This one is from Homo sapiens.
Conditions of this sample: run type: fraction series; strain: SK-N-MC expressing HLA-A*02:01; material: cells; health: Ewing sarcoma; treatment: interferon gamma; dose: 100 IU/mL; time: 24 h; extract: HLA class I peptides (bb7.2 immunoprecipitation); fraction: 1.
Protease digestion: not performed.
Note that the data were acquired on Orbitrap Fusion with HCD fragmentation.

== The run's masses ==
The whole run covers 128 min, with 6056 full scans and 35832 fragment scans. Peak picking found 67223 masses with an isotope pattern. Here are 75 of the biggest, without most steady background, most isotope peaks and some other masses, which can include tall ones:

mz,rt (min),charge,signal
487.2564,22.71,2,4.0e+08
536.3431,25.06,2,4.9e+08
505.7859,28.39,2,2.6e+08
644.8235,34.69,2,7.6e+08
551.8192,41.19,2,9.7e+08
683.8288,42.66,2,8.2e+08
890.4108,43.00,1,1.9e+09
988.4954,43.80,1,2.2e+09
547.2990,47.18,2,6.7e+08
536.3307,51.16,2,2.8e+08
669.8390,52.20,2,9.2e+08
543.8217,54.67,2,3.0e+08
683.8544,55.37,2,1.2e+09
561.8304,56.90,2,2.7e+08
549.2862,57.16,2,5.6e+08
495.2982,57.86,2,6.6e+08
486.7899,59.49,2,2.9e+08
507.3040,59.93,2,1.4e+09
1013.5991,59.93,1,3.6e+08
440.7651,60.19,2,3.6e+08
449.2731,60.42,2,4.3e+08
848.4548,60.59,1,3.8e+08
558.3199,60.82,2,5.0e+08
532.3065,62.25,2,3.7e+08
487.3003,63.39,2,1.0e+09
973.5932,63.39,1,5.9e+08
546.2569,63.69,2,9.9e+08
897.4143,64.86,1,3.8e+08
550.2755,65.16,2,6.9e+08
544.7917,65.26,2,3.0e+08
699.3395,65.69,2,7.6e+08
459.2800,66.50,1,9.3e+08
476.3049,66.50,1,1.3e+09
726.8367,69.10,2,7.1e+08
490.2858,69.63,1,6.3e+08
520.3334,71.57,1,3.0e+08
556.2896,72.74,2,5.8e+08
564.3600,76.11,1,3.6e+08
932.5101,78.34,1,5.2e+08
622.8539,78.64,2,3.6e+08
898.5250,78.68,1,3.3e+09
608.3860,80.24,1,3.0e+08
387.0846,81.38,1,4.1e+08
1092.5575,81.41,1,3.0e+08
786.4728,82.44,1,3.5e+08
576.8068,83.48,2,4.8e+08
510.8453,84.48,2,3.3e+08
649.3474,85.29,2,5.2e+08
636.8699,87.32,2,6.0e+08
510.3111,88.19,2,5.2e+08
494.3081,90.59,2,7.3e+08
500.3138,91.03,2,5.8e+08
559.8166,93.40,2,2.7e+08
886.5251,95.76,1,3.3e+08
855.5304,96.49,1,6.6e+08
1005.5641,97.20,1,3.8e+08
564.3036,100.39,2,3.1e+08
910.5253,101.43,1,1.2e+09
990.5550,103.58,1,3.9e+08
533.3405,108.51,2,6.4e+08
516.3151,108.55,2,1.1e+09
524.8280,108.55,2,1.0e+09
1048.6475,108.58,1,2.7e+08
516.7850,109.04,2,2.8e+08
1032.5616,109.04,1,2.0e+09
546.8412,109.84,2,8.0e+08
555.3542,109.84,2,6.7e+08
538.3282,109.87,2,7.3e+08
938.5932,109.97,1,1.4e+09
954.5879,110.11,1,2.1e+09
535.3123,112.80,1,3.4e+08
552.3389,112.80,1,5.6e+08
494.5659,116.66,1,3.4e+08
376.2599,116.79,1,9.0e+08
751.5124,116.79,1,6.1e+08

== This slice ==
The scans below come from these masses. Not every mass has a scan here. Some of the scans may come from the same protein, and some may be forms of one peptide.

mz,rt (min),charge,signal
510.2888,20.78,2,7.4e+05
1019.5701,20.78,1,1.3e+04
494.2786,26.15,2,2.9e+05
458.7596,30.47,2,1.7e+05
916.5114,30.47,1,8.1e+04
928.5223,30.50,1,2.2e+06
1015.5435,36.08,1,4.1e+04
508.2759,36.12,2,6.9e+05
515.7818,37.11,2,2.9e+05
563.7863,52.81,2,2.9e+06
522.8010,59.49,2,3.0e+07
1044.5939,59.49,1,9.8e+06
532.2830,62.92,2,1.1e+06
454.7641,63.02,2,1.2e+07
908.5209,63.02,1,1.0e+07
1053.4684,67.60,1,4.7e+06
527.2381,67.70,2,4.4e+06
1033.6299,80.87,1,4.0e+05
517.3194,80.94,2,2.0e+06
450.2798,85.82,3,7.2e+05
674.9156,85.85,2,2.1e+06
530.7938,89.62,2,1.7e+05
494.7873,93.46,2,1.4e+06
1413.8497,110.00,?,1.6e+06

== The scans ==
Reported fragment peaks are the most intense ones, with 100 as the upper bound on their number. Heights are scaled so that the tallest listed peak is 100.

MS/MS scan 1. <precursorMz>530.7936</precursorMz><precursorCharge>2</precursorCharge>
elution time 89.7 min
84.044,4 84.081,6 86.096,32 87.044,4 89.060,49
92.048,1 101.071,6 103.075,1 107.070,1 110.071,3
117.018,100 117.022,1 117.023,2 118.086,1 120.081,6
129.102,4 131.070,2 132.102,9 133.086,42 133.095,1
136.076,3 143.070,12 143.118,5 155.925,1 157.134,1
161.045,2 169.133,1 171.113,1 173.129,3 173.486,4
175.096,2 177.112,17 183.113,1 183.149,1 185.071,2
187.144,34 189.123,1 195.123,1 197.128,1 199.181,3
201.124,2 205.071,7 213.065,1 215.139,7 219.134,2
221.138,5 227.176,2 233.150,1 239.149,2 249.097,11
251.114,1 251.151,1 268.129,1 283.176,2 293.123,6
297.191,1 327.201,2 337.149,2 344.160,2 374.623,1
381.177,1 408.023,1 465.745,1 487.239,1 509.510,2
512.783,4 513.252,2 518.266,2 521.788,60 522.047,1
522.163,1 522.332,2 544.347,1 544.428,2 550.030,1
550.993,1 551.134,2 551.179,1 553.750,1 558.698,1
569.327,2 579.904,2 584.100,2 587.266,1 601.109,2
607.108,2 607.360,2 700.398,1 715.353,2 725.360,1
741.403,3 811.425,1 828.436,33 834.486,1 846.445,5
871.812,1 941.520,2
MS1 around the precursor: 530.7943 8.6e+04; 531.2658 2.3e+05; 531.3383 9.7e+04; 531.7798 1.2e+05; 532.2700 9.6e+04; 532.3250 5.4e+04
Matches: no peptide assigned

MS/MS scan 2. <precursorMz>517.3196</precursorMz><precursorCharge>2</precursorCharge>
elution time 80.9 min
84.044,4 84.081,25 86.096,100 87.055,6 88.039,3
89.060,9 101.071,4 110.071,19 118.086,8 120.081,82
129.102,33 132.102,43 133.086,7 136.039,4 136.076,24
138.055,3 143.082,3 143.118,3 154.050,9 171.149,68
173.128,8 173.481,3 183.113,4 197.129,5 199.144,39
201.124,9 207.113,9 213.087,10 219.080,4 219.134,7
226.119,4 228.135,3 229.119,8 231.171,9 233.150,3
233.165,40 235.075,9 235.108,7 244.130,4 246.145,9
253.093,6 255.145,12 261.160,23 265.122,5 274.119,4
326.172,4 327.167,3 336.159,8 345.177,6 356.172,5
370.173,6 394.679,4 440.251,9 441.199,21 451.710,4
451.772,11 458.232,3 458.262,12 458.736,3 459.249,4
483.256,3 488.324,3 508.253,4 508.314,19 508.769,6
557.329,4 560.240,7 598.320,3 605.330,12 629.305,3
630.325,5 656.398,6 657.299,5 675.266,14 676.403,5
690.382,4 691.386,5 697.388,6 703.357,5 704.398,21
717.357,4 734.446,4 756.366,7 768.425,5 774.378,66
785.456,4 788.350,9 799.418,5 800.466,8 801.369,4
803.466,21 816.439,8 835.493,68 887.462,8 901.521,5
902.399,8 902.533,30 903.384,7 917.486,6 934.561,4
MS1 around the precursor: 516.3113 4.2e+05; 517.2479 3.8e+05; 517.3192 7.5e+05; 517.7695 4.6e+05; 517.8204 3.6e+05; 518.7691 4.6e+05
Matches: {"VVTDKLFVI": "very strong, 99%"}
Protein: Complex I assembly factor TMEM126B, mitochondrial (TMEM126B, Q8IUX1)
Peak assignments:
| m/z | ion |
|---|---|
| 132.102 | y1 +I |
| 231.171 | y2 +V |
| 734.446 | y6 |
| 835.493 | y7 +T |
| 934.561 | y8 +V |
| 199.144 | b2 +VV |
| 656.398 | b6 |
| 803.466 | b7 +F |
| 902.533 | b8 +V |
| 451.772 | b8 2+ |
| 785.456 | b7-H2O |
| 171.149 | a2 |
| 508.314 | prec-H2O 2+ |
| 173.128 | VT-CO internal |
| 183.113 | VT-H2O internal |
| 201.124 | VT internal |
| 244.130 | DK internal |
| 327.167 | TDK-H2O internal |
| 345.177 | TDK internal |
| 458.262 | TDKL internal |
| 488.324 | KLFV internal |
| 84.081 | K-NH3 immonium |
| 86.096 | L/I immonium |
| 88.039 | D immonium |
| 120.081 | F immonium |
Looks chimeric with: FLGSFIDHV/2 at m/z 517.77, with y1 118.086, y2 255.145, b2 261.160, y3 370.173, y4 483.256, y5 630.325, y6 717.357, y7 774.378, y8 887.462

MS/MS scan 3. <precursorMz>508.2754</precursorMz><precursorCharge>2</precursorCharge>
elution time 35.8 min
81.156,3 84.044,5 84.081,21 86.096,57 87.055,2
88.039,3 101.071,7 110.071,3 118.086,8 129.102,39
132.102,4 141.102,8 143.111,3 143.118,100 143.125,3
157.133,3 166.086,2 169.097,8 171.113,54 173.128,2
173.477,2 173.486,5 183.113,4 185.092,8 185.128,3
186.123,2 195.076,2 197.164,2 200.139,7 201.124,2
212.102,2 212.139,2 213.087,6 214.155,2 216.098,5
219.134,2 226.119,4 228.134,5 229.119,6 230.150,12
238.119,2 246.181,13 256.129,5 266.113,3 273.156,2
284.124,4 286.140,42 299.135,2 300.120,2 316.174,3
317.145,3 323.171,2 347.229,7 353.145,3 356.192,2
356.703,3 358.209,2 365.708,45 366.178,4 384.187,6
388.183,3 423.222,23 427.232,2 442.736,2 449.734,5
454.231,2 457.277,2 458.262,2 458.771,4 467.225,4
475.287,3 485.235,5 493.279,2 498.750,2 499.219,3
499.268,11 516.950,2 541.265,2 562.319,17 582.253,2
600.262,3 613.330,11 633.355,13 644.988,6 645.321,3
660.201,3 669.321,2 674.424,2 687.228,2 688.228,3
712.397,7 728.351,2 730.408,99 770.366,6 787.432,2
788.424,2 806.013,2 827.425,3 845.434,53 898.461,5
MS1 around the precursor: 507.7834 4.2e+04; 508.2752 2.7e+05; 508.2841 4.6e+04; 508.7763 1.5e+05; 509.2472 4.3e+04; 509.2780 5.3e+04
Matches: {"GLDPASQTKV": "very strong, 99%"}
Protein: Kinesin light chain 2 (KLC2, Q9H0B6)
Peak assignments:
| m/z | ion |
|---|---|
| 118.086 | y1 +V |
| 246.181 | y2 +K |
| 347.229 | y3 +T |
| 475.287 | y4 +Q |
| 562.319 | y5 +S |
| 633.355 | y6 +A |
| 730.408 | y7 +P |
| 365.708 | y7 2+ |
| 845.434 | y8 +D |
| 423.222 | y8 2+ |
| 171.113 | b2 +GL |
| 286.140 | b3 +D |
| 454.231 | b5 +PA |
| 541.265 | b6 +S |
| 669.321 | b7 +Q |
| 770.366 | b8 +T |
| 898.461 | b9 +K |
| 449.734 | b9 2+ |
| 457.277 | y4-H2O |
| 458.262 | y4-NH3 |
| 712.397 | y7-H2O |
| 356.703 | y7-H2O 2+ |
| 827.425 | y8-H2O |
| 143.118 | a2 |
| 499.268 | prec-H2O 2+ |
| 141.102 | PA-CO internal |
| 169.097 | PA internal |
| 185.092 | DP-CO internal |
| 201.124 | LD-CO internal |
| 212.139 | TK-H2O internal |
| 213.087 | DP internal |
| 216.098 | SQ internal |
| 229.119 | LD internal |
| 230.150 | TK internal |
| 238.119 | PAS-H2O internal |
| 256.129 | PAS internal |
| 284.124 | DPA internal |
| 299.135 | SQT-H2O internal |
| 317.145 | SQT internal |
| 358.209 | QTK internal |
| 384.187 | PASQ internal |
| 388.183 | ASQT internal |
| 485.235 | PASQT internal |
| 613.330 | PASQTK internal |
| 84.044 | Q-NH3 immonium |
| 84.081 | K-NH3 immonium |
| 86.096 | L/I immonium |
| 88.039 | D immonium |
| 101.071 | Q immonium |

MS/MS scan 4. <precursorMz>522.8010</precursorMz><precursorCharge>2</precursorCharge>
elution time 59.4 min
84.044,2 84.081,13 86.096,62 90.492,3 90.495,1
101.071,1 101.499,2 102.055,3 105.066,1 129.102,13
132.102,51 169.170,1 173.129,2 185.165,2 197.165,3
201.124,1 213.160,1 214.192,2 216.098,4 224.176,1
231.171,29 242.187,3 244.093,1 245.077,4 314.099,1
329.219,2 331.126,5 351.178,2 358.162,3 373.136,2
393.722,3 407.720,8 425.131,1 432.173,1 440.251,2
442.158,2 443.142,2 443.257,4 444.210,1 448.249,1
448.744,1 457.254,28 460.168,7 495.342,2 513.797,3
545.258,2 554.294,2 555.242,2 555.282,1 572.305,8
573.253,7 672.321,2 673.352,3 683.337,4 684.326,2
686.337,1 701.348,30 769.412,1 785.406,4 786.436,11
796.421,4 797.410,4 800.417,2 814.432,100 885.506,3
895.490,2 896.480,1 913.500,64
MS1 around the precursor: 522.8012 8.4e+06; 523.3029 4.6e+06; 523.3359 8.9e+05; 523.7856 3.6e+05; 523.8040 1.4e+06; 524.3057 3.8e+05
Matches: {"KLSQDEIVL": "very strong, 99%"}
Protein: Kinesin light chain 2 (KLC2, Q9H0B6)
Peak assignments:
| m/z | ion |
|---|---|
| 132.102 | y1 +L |
| 231.171 | y2 +V |
| 242.187 | b2 +KL |
| 329.219 | b3 +S |
| 572.305 | b5 +QD |
| 701.348 | b6 +E |
| 351.178 | b6 2+ |
| 814.432 | b7 +I |
| 407.720 | b7 2+ |
| 913.500 | b8 +V |
| 457.254 | b8 2+ |
| 213.160 | y2-H2O |
| 785.406 | y7-H2O |
| 224.176 | b2-H2O |
| 440.251 | b4-NH3 |
| 554.294 | b5-H2O |
| 555.282 | b5-NH3 |
| 683.337 | b6-H2O |
| 684.326 | b6-NH3 |
| 796.421 | b7-H2O |
| 797.410 | b7-NH3 |
| 895.490 | b8-H2O |
| 896.480 | b8-NH3 |
| 448.249 | b8-H2O 2+ |
| 448.744 | b8-NH3 2+ |
| 214.192 | a2 |
| 673.352 | a6 |
| 786.436 | a7 |
| 885.506 | a8 |
| 513.797 | prec-H2O 2+ |
| 173.129 | LS-CO internal |
| 201.124 | LS internal |
| 216.098 | SQ internal |
| 244.093 | QD internal |
| 245.077 | DE internal |
| 331.126 | SQD internal |
| 358.162 | DEI internal |
| 373.136 | QDE internal |
| 444.210 | LSQD internal |
| 460.168 | SQDE internal |
| 84.044 | E-H2O immonium |
| 84.081 | K-NH3 immonium |
| 86.096 | L/I immonium |
| 101.071 | Q immonium |
| 102.055 | E immonium |

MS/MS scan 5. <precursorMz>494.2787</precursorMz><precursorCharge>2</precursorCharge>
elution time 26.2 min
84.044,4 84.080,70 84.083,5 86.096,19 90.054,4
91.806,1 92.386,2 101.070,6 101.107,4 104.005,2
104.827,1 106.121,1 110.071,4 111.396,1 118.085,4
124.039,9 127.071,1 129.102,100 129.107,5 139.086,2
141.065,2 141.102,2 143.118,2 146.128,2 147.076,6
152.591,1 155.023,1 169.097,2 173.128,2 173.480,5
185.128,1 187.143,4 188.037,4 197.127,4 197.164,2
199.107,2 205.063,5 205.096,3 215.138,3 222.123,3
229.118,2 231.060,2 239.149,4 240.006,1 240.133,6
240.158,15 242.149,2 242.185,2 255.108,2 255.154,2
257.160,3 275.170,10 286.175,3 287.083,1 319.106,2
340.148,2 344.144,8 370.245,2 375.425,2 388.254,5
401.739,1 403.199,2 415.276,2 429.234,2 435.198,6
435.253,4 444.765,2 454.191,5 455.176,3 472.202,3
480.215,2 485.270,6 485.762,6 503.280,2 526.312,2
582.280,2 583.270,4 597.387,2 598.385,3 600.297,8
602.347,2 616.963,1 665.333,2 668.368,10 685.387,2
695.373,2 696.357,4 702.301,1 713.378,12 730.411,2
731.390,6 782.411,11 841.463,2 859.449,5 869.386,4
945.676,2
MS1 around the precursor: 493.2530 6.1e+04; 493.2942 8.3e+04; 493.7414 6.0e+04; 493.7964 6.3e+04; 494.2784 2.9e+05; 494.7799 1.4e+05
Matches: {"KQLDDLKGA": "very strong, 99%"}
Protein: Hemoglobin fetal subunit beta (P02081, Bos taurus) (or a close relative), a common contaminant
Peak assignments:
| m/z | ion |
|---|---|
| 90.054 | y1 +A |
| 147.076 | y2 +G |
| 275.170 | y3 +K |
| 388.254 | y4 +L |
| 503.280 | y5 +D |
| 731.390 | y7 +LD |
| 859.449 | y8 +Q |
| 257.160 | b2 +KQ |
| 370.245 | b3 +L |
| 485.270 | b4 +D |
| 600.297 | b5 +D |
| 713.378 | b6 +L |
| 239.149 | b2-H2O |
| 240.133 | b2-NH3 |
| 582.280 | b5-H2O |
| 583.270 | b5-NH3 |
| 695.373 | b6-H2O |
| 696.357 | b6-NH3 |
| 101.107 | a1 |
| 685.387 | a6 |
| 485.762 | prec-NH3 2+ |
| 344.144 | LDD internal |
| 472.202 | QLDD internal |
| 84.044 | Q-NH3 immonium |
| 84.080 | K-NH3 immonium |
| 86.096 | L/I immonium |
| 101.070 | Q immonium |

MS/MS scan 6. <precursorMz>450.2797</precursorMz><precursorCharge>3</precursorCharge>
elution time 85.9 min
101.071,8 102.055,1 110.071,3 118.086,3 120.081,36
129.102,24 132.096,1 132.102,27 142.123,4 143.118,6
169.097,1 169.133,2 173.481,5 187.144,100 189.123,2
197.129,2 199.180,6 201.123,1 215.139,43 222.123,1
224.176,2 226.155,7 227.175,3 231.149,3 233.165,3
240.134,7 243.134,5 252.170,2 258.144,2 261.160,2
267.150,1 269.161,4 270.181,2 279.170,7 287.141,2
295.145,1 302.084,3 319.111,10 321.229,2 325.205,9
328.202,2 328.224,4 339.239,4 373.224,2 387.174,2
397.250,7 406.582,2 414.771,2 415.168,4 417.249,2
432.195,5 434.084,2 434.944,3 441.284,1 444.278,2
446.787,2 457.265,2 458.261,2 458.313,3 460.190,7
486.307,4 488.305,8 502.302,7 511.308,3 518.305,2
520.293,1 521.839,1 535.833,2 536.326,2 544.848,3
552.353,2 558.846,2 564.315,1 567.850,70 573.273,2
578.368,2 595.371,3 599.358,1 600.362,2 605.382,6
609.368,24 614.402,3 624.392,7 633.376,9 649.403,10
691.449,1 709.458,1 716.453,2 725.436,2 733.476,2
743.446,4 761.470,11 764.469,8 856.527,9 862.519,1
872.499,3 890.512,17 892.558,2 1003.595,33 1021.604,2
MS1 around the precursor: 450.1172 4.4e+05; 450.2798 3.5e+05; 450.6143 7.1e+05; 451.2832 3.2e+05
Matches: {"TLLEKPKLFFI": "very strong, 99%"}
Protein: Caspase-7 (CASP7, P55210)
Peak assignments:
| m/z | ion |
|---|---|
| 132.102 | y1 +I |
| 279.170 | y2 +F |
| 764.469 | y6 |
| 892.558 | y7 +K |
| 446.787 | y7 2+ |
| 1021.604 | y8 +E |
| 511.308 | y8 2+ |
| 567.850 | y9 2+ +L |
| 624.392 | y10 2+ +L |
| 215.139 | b2 +TL |
| 328.224 | b3 +L |
| 457.265 | b4 +E |
| 535.833 | b9 2+ |
| 609.368 | b10 2+ +F |
| 261.160 | y2-H2O |
| 1003.595 | y8-H2O |
| 502.302 | y8-H2O 2+ |
| 558.846 | y9-H2O 2+ |
| 197.129 | b2-H2O |
| 600.362 | b10-H2O 2+ |
| 187.144 | a2 |
| 444.278 | prec-H2O 3+ |
| 199.180 | LL-CO internal |
| 226.155 | KP internal |
| 227.175 | LL internal |
| 240.134 | EK-H2O internal |
| 243.134 | LE internal |
| 258.144 | EK internal |
| 267.150 | FF-CO internal |
| 295.145 | FF internal |
| 339.239 | PKL internal |
| 486.307 | PKLF internal |
| 536.326 | KLFF internal |
| 633.376 | PKLFF internal |
| 102.055 | E immonium |
| 120.081 | F immonium |

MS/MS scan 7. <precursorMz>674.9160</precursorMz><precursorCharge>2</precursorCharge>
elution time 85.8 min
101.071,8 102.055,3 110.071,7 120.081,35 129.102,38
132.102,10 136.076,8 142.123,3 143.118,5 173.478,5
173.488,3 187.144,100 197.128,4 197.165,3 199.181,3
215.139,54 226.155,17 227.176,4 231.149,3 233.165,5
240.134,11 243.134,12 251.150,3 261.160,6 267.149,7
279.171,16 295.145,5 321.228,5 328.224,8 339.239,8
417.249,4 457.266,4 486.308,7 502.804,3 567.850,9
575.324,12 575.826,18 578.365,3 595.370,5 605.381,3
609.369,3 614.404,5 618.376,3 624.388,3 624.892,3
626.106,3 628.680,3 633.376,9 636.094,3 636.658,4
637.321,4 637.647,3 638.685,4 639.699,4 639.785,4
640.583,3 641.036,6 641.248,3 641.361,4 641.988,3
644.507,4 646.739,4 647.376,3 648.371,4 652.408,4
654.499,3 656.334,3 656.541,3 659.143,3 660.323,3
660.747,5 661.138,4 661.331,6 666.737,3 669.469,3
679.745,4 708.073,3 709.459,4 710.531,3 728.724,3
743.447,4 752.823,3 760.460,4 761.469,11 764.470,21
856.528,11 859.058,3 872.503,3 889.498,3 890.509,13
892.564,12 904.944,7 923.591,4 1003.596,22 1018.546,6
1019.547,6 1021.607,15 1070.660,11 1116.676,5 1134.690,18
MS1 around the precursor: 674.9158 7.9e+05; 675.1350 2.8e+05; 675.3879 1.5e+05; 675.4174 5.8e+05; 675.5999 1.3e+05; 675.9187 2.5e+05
Same neutral mass as scan 6, in a different charge state and at about the same time. Recurring here: that scan's b10 2+, y1, y2, y6, y7, y8, y9 2+ and y10 2+.
Matches: {"TLLEKPKLFFI": "very strong, 99%"}
Protein: Caspase-7 (CASP7, P55210)
Peak assignments:
| m/z | ion |
|---|---|
| 132.102 | y1 +I |
| 279.171 | y2 +F |
| 764.470 | y6 |
| 892.564 | y7 +K |
| 1021.607 | y8 +E |
| 1134.690 | y9 +L |
| 567.850 | y9 2+ |
| 624.388 | y10 2+ +L |
| 215.139 | b2 +TL |
| 328.224 | b3 +L |
| 457.266 | b4 +E |
| 923.591 | b8 |
| 1070.660 | b9 +F |
| 609.369 | b10 2+ +F |
| 261.160 | y2-H2O |
| 1003.596 | y8-H2O |
| 1116.676 | y9-H2O |
| 197.128 | b2-H2O |
| 187.144 | a2 |
| 199.181 | LL-CO internal |
| 226.155 | KP internal |
| 227.176 | LL internal |
| 243.134 | LE internal |
| 267.149 | FF-CO internal |
| 295.145 | FF internal |
| 339.239 | PKL internal |
| 486.308 | PKLF internal |
| 633.376 | PKLFF internal |
| 102.055 | E immonium |
| 120.081 | F immonium |
| 624.892 | y10 2+ 13C |

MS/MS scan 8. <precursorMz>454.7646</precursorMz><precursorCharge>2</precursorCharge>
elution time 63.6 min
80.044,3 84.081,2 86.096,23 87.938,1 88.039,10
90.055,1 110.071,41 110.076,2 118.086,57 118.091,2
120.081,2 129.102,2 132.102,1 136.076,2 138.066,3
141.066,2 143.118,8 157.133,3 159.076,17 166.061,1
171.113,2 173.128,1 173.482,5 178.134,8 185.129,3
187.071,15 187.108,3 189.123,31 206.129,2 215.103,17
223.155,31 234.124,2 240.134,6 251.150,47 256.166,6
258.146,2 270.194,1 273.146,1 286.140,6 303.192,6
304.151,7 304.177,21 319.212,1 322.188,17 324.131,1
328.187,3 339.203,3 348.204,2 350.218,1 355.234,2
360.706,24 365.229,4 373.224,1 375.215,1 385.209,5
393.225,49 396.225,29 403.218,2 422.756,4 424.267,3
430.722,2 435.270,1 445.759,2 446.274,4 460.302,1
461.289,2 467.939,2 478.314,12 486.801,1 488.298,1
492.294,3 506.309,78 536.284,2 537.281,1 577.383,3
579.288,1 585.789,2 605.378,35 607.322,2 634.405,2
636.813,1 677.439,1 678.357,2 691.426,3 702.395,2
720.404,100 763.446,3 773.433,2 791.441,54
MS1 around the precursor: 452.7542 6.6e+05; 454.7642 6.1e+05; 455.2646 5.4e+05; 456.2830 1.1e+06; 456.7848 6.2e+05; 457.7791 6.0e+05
Matches: {"HLAAIVDAV": "very strong, 99%"}
Protein: Glutathione-specific gamma-glutamylcyclotransferase 1 (CHAC1, Q9BUX1)
Peak assignments:
| m/z | ion |
|---|---|
| 118.086 | y1 +V |
| 189.123 | y2 +A |
| 304.151 | y3 +D |
| 403.218 | y4 +V |
| 251.150 | b2 +HL |
| 322.188 | b3 +A |
| 393.225 | b4 +A |
| 506.309 | b5 +I |
| 605.378 | b6 +V |
| 303.192 | b6 2+ |
| 720.404 | b7 +D |
| 360.706 | b7 2+ |
| 791.441 | b8 +A |
| 396.225 | b8 2+ |
| 171.113 | y2-H2O |
| 286.140 | y3-H2O |
| 385.209 | y4-H2O |
| 304.177 | b3-H2O |
| 375.215 | b4-H2O |
| 488.298 | b5-H2O |
| 702.395 | b7-H2O |
| 773.433 | b8-H2O |
| 223.155 | a2 |
| 365.229 | a4 |
| 478.314 | a5 |
| 577.383 | a6 |
| 763.446 | a8 |
| 445.759 | prec-H2O 2+ |
| 157.133 | LA-CO internal |
| 159.076 | DA-CO internal |
| 185.129 | LA internal |
| 187.071 | DA internal |
| 187.108 | VD-CO internal |
| 215.103 | VD internal |
| 256.166 | LAA internal |
| 328.187 | IVD internal |
| 355.234 | AAIV internal |
| 86.096 | L/I immonium |
| 88.039 | D immonium |
| 110.071 | H immonium |

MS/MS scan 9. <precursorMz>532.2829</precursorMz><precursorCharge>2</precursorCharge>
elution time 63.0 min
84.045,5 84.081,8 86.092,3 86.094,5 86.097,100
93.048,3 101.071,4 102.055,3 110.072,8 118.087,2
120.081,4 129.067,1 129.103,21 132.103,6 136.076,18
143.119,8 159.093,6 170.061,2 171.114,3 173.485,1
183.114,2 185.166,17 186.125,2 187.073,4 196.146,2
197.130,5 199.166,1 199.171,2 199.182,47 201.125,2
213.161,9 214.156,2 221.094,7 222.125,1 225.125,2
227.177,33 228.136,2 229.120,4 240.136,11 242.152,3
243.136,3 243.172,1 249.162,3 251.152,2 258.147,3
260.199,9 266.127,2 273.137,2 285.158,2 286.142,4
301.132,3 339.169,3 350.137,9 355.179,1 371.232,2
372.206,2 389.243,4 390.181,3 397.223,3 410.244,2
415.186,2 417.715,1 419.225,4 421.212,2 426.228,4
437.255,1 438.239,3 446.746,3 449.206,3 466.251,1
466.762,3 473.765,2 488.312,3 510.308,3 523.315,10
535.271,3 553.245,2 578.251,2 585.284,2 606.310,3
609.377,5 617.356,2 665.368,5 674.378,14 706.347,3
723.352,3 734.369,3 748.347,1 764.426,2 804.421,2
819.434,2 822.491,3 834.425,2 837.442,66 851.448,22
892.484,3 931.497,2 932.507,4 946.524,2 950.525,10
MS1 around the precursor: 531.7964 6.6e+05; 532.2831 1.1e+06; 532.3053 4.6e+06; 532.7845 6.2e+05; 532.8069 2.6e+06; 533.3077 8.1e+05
Matches: no confident match

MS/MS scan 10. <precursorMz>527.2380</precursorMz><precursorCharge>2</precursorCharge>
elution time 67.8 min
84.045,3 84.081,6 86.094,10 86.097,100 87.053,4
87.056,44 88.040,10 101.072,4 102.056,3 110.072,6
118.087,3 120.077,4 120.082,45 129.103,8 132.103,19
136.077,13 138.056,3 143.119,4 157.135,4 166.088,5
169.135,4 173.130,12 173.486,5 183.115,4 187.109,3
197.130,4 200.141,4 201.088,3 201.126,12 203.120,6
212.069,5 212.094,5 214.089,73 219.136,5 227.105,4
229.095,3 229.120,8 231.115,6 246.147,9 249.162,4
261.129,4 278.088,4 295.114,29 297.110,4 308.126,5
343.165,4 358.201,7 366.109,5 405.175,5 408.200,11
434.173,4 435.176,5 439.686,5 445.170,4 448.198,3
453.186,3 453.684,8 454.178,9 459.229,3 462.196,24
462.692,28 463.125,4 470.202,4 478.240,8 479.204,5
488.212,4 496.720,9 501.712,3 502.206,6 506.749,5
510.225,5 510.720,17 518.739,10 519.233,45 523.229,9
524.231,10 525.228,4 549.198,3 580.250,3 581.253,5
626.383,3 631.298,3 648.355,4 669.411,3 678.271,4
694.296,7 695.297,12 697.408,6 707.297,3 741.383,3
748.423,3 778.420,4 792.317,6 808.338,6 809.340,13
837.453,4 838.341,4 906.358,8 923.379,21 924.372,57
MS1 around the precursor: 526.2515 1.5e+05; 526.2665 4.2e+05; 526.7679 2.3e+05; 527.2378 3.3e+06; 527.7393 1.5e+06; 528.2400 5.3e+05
Matches: {"FM[Oxidation]LDGNNNL": "very strong, 99%"}
Protein: E3 ubiquitin-protein ligase Praja-1 (PJA1, Q8NG27) (or a close relative)
Peak assignments:
| m/z | ion |
|---|---|
| 132.103 | y1 +L |
| 246.147 | y2 +N |
| 295.114 | b2 +FM[Oxidation] |
| 408.200 | b3 +L |
| 523.229 | b4 +D |
| 580.250 | b5 +G |
| 694.296 | b6 +N |
| 808.338 | b7 +N |
| 229.120 | y2-NH3 |
| 343.165 | y3-NH3 |
| 231.115 | b2-CH4SO |
| 459.229 | b4-CH4SO |
| 86.097 | L/I immonium |
| 87.056 | N immonium |
| 88.040 | D immonium |
| 120.082 | F immonium |

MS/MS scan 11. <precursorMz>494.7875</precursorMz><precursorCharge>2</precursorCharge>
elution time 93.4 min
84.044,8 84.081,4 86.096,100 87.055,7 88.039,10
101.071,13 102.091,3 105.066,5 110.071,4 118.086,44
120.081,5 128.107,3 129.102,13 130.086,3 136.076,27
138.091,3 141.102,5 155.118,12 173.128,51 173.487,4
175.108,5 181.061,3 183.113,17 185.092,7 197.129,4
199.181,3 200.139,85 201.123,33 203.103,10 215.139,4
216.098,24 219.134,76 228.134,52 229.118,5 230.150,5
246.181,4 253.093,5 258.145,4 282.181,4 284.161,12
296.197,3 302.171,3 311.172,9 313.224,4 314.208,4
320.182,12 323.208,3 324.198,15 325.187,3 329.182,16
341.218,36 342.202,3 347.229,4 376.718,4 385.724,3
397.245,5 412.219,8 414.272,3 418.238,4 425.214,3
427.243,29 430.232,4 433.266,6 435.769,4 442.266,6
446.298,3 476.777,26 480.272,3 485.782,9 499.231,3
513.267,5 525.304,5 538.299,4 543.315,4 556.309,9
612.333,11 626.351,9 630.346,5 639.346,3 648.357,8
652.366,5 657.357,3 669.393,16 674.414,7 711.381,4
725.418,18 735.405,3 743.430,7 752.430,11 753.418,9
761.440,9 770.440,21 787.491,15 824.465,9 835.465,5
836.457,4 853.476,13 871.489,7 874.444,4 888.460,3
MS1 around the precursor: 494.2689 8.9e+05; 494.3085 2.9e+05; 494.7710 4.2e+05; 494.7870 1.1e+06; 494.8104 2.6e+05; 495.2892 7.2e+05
Matches: {"NLISQLTTV": "very strong, 99%"}
Protein: Protein EFR3 homolog B (EFR3B, Q9Y2G0)
Peak assignments:
| m/z | ion |
|---|---|
| 118.086 | y1 +V |
| 219.134 | y2 +T |
| 320.182 | y3 +T |
| 433.266 | y4 +L |
| 648.357 | y6 +SQ |
| 761.440 | y7 +I |
| 228.134 | b2 +NL |
| 341.218 | b3 +I |
| 556.309 | b5 +SQ |
| 669.393 | b6 +L |
| 770.440 | b7 +T |
| 871.489 | b8 +T |
| 201.123 | y2-H2O |
| 302.171 | y3-H2O |
| 543.315 | y5-H2O |
| 630.346 | y6-H2O |
| 743.430 | y7-H2O |
| 323.208 | b3-H2O |
| 538.299 | b5-H2O |
| 652.366 | b6-NH3 |
| 752.430 | b7-H2O |
| 753.418 | b7-NH3 |
| 853.476 | b8-H2O |
| 87.055 | a1 |
| 200.139 | a2 |
| 313.224 | a3 |
| 485.782 | prec-H2O 2+ |
| 175.108 | TT-CO internal |
| 185.092 | TT-H2O internal |
| 197.129 | LT-H2O internal |
| 203.103 | TT internal |
| 215.139 | LT internal |
| 216.098 | SQ internal |
| 311.172 | ISQ-H2O internal |
| 329.182 | ISQ internal |
| 430.232 | SQLT internal |
| 442.266 | LISQ internal |
| 84.044 | Q-NH3 immonium |
| 86.096 | L/I immonium |
| 101.071 | Q immonium |
Looks chimeric with: SILDIVTKV/2 at m/z 494.31, with y2 246.181, b3 314.208, y3 347.229, y4 446.298, y7 787.491

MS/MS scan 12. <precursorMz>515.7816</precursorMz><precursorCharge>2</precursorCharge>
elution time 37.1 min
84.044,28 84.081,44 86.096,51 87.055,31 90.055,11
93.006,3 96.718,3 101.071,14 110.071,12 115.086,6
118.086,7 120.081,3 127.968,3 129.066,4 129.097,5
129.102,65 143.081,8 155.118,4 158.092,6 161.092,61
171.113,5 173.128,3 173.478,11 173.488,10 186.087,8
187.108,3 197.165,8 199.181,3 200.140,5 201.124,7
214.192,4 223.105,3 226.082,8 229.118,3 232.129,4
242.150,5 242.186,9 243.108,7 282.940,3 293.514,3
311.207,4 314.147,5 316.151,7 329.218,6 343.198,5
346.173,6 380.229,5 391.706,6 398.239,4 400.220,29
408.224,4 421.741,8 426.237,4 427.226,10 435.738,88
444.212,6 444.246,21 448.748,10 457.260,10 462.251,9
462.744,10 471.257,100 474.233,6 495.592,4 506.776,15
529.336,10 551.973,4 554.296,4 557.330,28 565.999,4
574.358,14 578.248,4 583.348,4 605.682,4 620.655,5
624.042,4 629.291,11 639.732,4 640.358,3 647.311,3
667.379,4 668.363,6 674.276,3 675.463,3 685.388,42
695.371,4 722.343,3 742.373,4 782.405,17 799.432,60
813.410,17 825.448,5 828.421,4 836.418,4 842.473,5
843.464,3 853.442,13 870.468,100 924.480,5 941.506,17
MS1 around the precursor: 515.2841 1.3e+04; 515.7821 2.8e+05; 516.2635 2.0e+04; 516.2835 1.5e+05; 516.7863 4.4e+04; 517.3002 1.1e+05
Matches: {"KLSDLQNAAA": "very strong, 99%"}
Protein: Mitochondrial ornithine transporter 1 (SLC25A15, Q9Y619)
Peak assignments:
| m/z | ion |
|---|---|
| 90.055 | y1 +A |
| 161.092 | y2 +A |
| 232.129 | y3 +A |
| 346.173 | y4 +N |
| 474.233 | y5 +Q |
| 242.186 | b2 +KL |
| 329.218 | b3 +S |
| 444.246 | b4 +D |
| 557.330 | b5 +L |
| 685.388 | b6 +Q |
| 343.198 | b6 2+ |
| 799.432 | b7 +N |
| 400.220 | b7 2+ |
| 870.468 | b8 +A |
| 435.738 | b8 2+ |
| 941.506 | b9 +A |
| 471.257 | b9 2+ |
| 143.081 | y2-H2O |
| 311.207 | b3-H2O |
| 426.237 | b4-H2O |
| 667.379 | b6-H2O |
| 668.363 | b6-NH3 |
| 782.405 | b7-NH3 |
| 391.706 | b7-NH3 2+ |
| 853.442 | b8-NH3 |
| 924.480 | b9-NH3 |
| 462.251 | b9-H2O 2+ |
| 462.744 | b9-NH3 2+ |
| 214.192 | a2 |
| 529.336 | a5 |
| 842.473 | a8 |
| 506.776 | prec-H2O 2+ |
| 158.092 | NA-CO internal |
| 173.128 | LS-CO internal |
| 186.087 | NA internal |
| 201.124 | LS internal |
| 229.118 | DL internal |
| 242.150 | LQ internal |
| 243.108 | QN internal |
| 314.147 | QNA internal |
| 316.151 | LSD internal |
| 444.212 | SDLQ internal |
| 84.044 | Q-NH3 immonium |
| 84.081 | K-NH3 immonium |
| 86.096 | L/I immonium |
| 87.055 | N immonium |
| 101.071 | Q immonium |

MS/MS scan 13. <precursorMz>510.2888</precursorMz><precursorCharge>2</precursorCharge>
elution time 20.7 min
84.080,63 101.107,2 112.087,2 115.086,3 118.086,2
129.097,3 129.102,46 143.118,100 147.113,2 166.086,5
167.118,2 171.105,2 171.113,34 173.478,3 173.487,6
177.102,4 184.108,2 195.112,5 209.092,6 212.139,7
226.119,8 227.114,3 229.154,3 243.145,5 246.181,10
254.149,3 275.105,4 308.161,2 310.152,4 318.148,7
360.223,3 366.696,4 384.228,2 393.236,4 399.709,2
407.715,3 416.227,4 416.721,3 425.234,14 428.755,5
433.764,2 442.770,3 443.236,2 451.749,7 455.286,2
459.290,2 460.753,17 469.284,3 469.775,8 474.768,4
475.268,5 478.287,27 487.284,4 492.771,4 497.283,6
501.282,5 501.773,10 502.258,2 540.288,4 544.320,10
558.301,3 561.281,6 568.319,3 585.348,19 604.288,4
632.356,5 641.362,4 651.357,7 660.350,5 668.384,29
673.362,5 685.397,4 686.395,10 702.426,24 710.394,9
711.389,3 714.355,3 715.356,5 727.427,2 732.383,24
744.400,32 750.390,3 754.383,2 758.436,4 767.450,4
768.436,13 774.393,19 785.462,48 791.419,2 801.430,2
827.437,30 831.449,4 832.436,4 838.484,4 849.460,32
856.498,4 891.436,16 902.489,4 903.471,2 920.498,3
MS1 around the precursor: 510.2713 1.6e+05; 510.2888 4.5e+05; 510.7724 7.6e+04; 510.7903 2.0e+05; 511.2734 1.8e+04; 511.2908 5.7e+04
Matches: {"AVM[Oxidation]SRVNKV": "very strong, 99%"}
Protein: Translation initiation factor eIF2B subunit beta (EIF2B2, P49770)
Peak assignments:
| m/z | ion |
|---|---|
| 118.086 | y1 +V |
| 246.181 | y2 +K |
| 360.223 | y3 +N |
| 459.290 | y4 +V |
| 702.426 | y6 +SR |
| 849.460 | y7 +M[Oxidation] |
| 425.234 | y7 2+ |
| 474.768 | y8 2+ +V |
| 171.113 | b2 +AV |
| 318.148 | b3 +M[Oxidation] |
| 561.281 | b5 +SR |
| 660.350 | b6 +V |
| 774.393 | b7 +N |
| 902.489 | b8 +K |
| 451.749 | b8 2+ |
| 229.154 | y2-NH3 |
| 685.397 | y6-NH3 |
| 785.462 | y7-CH4SO |
| 831.449 | y7-H2O |
| 832.436 | y7-NH3 |
| 393.236 | y7-CH4SO 2+ |
| 416.227 | y7-H2O 2+ |
| 416.721 | y7-NH3 2+ |
| 442.770 | y8-CH4SO 2+ |
| 254.149 | b3-CH4SO |
| 497.283 | b5-CH4SO |
| 710.394 | b7-CH4SO |
| 838.484 | b8-CH4SO |
| 443.236 | b8-NH3 2+ |
| 143.118 | a2 |
| 632.356 | a6 |
| 478.287 | prec-CH4SO 2+ |
| 501.282 | prec-H2O 2+ |
| 501.773 | prec-NH3 2+ |
| 84.080 | K-NH3 immonium |
| 101.107 | K immonium |
| 112.087 | R-NH3 immonium |

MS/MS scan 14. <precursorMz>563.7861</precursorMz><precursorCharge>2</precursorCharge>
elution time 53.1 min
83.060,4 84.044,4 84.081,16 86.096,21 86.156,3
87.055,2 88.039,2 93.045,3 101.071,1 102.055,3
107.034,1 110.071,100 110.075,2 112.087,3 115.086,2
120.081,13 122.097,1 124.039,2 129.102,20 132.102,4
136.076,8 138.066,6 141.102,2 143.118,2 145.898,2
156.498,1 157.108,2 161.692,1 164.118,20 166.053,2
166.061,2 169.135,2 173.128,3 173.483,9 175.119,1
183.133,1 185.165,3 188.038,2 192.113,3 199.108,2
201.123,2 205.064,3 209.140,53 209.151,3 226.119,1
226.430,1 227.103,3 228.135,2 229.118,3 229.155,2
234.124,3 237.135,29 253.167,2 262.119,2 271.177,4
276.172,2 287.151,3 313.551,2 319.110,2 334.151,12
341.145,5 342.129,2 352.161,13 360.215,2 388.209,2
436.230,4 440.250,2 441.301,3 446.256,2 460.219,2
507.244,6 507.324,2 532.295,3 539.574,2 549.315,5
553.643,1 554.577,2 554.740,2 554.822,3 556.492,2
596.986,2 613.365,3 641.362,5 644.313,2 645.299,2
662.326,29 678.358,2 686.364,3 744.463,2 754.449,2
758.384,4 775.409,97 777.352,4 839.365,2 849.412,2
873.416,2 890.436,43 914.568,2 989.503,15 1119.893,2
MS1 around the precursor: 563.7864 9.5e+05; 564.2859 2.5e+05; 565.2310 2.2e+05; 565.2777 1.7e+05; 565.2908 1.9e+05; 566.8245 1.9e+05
Matches: {"HVDPENFRL": "very strong, 99%"}
Protein: Hemoglobin fetal subunit beta (P02081, Bos taurus) (or a close relative), a common contaminant
Peak assignments:
| m/z | ion |
|---|---|
| 132.102 | y1 +L |
| 549.315 | y4 +NFR |
| 678.358 | y5 +E |
| 775.409 | y6 +P |
| 388.209 | y6 2+ |
| 890.436 | y7 +D |
| 989.503 | y8 +V |
| 237.135 | b2 +HV |
| 352.161 | b3 +D |
| 839.365 | b7 |
| 271.177 | y2-NH3 |
| 758.384 | y6-NH3 |
| 873.416 | y7-NH3 |
| 334.151 | b3-H2O |
| 209.140 | a2 |
| 199.108 | PE-CO internal |
| 227.103 | PE internal |
| 234.124 | NF-CO internal |
| 262.119 | NF internal |
| 341.145 | PEN internal |
| 342.129 | DPE internal |
| 644.313 | PENFR internal |
| 84.044 | E-H2O immonium |
| 86.096 | L/I immonium |
| 87.055 | N immonium |
| 88.039 | D immonium |
| 102.055 | E immonium |
| 110.071 | H immonium |
| 112.087 | R-NH3 immonium |
| 120.081 | F immonium |

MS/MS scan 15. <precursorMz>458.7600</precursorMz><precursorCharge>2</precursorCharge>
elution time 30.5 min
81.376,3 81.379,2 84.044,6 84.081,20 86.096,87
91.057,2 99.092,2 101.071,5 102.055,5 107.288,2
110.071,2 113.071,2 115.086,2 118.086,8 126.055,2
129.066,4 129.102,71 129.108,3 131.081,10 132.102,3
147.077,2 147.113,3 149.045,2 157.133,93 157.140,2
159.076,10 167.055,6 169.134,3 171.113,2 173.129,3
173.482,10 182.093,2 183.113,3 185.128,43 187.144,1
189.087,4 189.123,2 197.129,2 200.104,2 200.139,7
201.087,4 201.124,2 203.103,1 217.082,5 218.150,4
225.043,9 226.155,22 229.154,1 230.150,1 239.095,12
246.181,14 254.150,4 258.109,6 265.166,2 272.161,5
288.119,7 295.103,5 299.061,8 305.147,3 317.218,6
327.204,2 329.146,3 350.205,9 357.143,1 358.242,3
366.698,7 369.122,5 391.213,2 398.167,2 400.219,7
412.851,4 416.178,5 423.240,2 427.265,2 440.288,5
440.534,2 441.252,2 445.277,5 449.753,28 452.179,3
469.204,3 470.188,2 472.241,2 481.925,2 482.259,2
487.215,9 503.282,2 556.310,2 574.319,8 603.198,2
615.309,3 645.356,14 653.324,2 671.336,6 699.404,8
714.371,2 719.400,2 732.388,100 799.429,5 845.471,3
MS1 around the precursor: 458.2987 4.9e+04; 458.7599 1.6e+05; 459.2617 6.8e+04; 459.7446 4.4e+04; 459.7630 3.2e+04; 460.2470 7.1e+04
Matches: {"ALSAEQAKV": "very strong, 99%"}
Protein: Protein C10 (C12orf57, Q99622)
Peak assignments:
| m/z | ion |
|---|---|
| 118.086 | y1 +V |
| 246.181 | y2 +K |
| 317.218 | y3 +A |
| 445.277 | y4 +Q |
| 574.319 | y5 +E |
| 645.356 | y6 +A |
| 732.388 | y7 +S |
| 366.698 | y7 2+ |
| 845.471 | y8 +L |
| 423.240 | y8 2+ |
| 185.128 | b2 +AL |
| 272.161 | b3 +S |
| 472.241 | b5 +AE |
| 671.336 | b7 +QA |
| 799.429 | b8 +K |
| 400.219 | b8 2+ |
| 229.154 | y2-NH3 |
| 427.265 | y4-H2O |
| 556.310 | y5-H2O |
| 714.371 | y7-H2O |
| 254.150 | b3-H2O |
| 653.324 | b7-H2O |
| 391.213 | b8-H2O 2+ |
| 157.133 | a2 |
| 449.753 | prec-H2O 2+ |
| 131.081 | SA-CO internal |
| 159.076 | SA internal |
| 173.129 | LS-CO internal |
| 183.113 | LS-H2O internal |
| 200.104 | QA internal |
| 200.139 | AK internal |
| 201.087 | AE internal |
| 201.124 | LS internal |
| 258.109 | EQ internal |
| 288.119 | SAE internal |
| 329.146 | AEQ internal |
| 416.178 | SAEQ internal |
| 84.044 | E-H2O immonium |
| 84.081 | K-NH3 immonium |
| 86.096 | L/I immonium |
| 101.071 | Q immonium |
| 102.055 | E immonium |

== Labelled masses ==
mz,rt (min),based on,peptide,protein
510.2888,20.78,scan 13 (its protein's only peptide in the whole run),AVM[Oxidation]SRVNKV,EIF2B2 (rests on one peptide)
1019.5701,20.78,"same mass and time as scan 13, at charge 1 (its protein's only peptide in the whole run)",AVM[Oxidation]SRVNKV,EIF2B2 (rests on one peptide)
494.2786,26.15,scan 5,KQLDDLKGA,"Hemoglobin fetal subunit beta (P02081) of Bos taurus (or a close relative), a contaminant"
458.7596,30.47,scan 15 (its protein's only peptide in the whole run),ALSAEQAKV,C12orf57 (rests on one peptide)
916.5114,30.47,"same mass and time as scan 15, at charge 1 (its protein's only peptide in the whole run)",ALSAEQAKV,C12orf57 (rests on one peptide)
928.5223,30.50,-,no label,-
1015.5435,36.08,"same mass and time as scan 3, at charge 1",GLDPASQTKV,KLC2
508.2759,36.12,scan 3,GLDPASQTKV,KLC2
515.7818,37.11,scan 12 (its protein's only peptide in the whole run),KLSDLQNAAA,SLC25A15 (rests on one peptide)
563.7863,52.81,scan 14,HVDPENFRL,"Hemoglobin fetal subunit beta (P02081) of Bos taurus (or a close relative), a contaminant"
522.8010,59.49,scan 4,KLSQDEIVL,KLC2
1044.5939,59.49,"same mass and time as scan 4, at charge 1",KLSQDEIVL,KLC2
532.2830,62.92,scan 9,no label,-
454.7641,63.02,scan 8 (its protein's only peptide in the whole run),HLAAIVDAV,CHAC1 (rests on one peptide)
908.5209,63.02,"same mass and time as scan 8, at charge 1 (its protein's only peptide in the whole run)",HLAAIVDAV,CHAC1 (rests on one peptide)
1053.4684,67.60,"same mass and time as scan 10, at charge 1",FM[Oxidation]LDGNNNL,PJA1 (or a close relative)
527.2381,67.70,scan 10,FM[Oxidation]LDGNNNL,PJA1 (or a close relative)
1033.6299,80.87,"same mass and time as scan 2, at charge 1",VVTDKLFVI,TMEM126B
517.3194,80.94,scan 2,VVTDKLFVI,TMEM126B
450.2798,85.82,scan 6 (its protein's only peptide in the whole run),TLLEKPKLFFI,CASP7 (rests on one peptide)
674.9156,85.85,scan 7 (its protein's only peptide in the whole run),TLLEKPKLFFI,CASP7 (rests on one peptide)
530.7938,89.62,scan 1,no label,-
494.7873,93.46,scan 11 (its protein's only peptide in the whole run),NLISQLTTV,EFR3B (rests on one peptide)
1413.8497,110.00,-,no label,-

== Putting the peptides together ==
- Scans 3 and 4: 2 peptides of Kinesin light chain 2 (KLC2, Q9H0B6). These scans cover residues 11-19 and 482-491 of its 622 residues.
- Scans 5 and 14: 2 peptides of Hemoglobin fetal subunit beta (P02081, Bos taurus), a common contaminant. These scans cover residues 75-83 and 96-104 of its 145 residues. 1 of the peptides could also come from a close relative.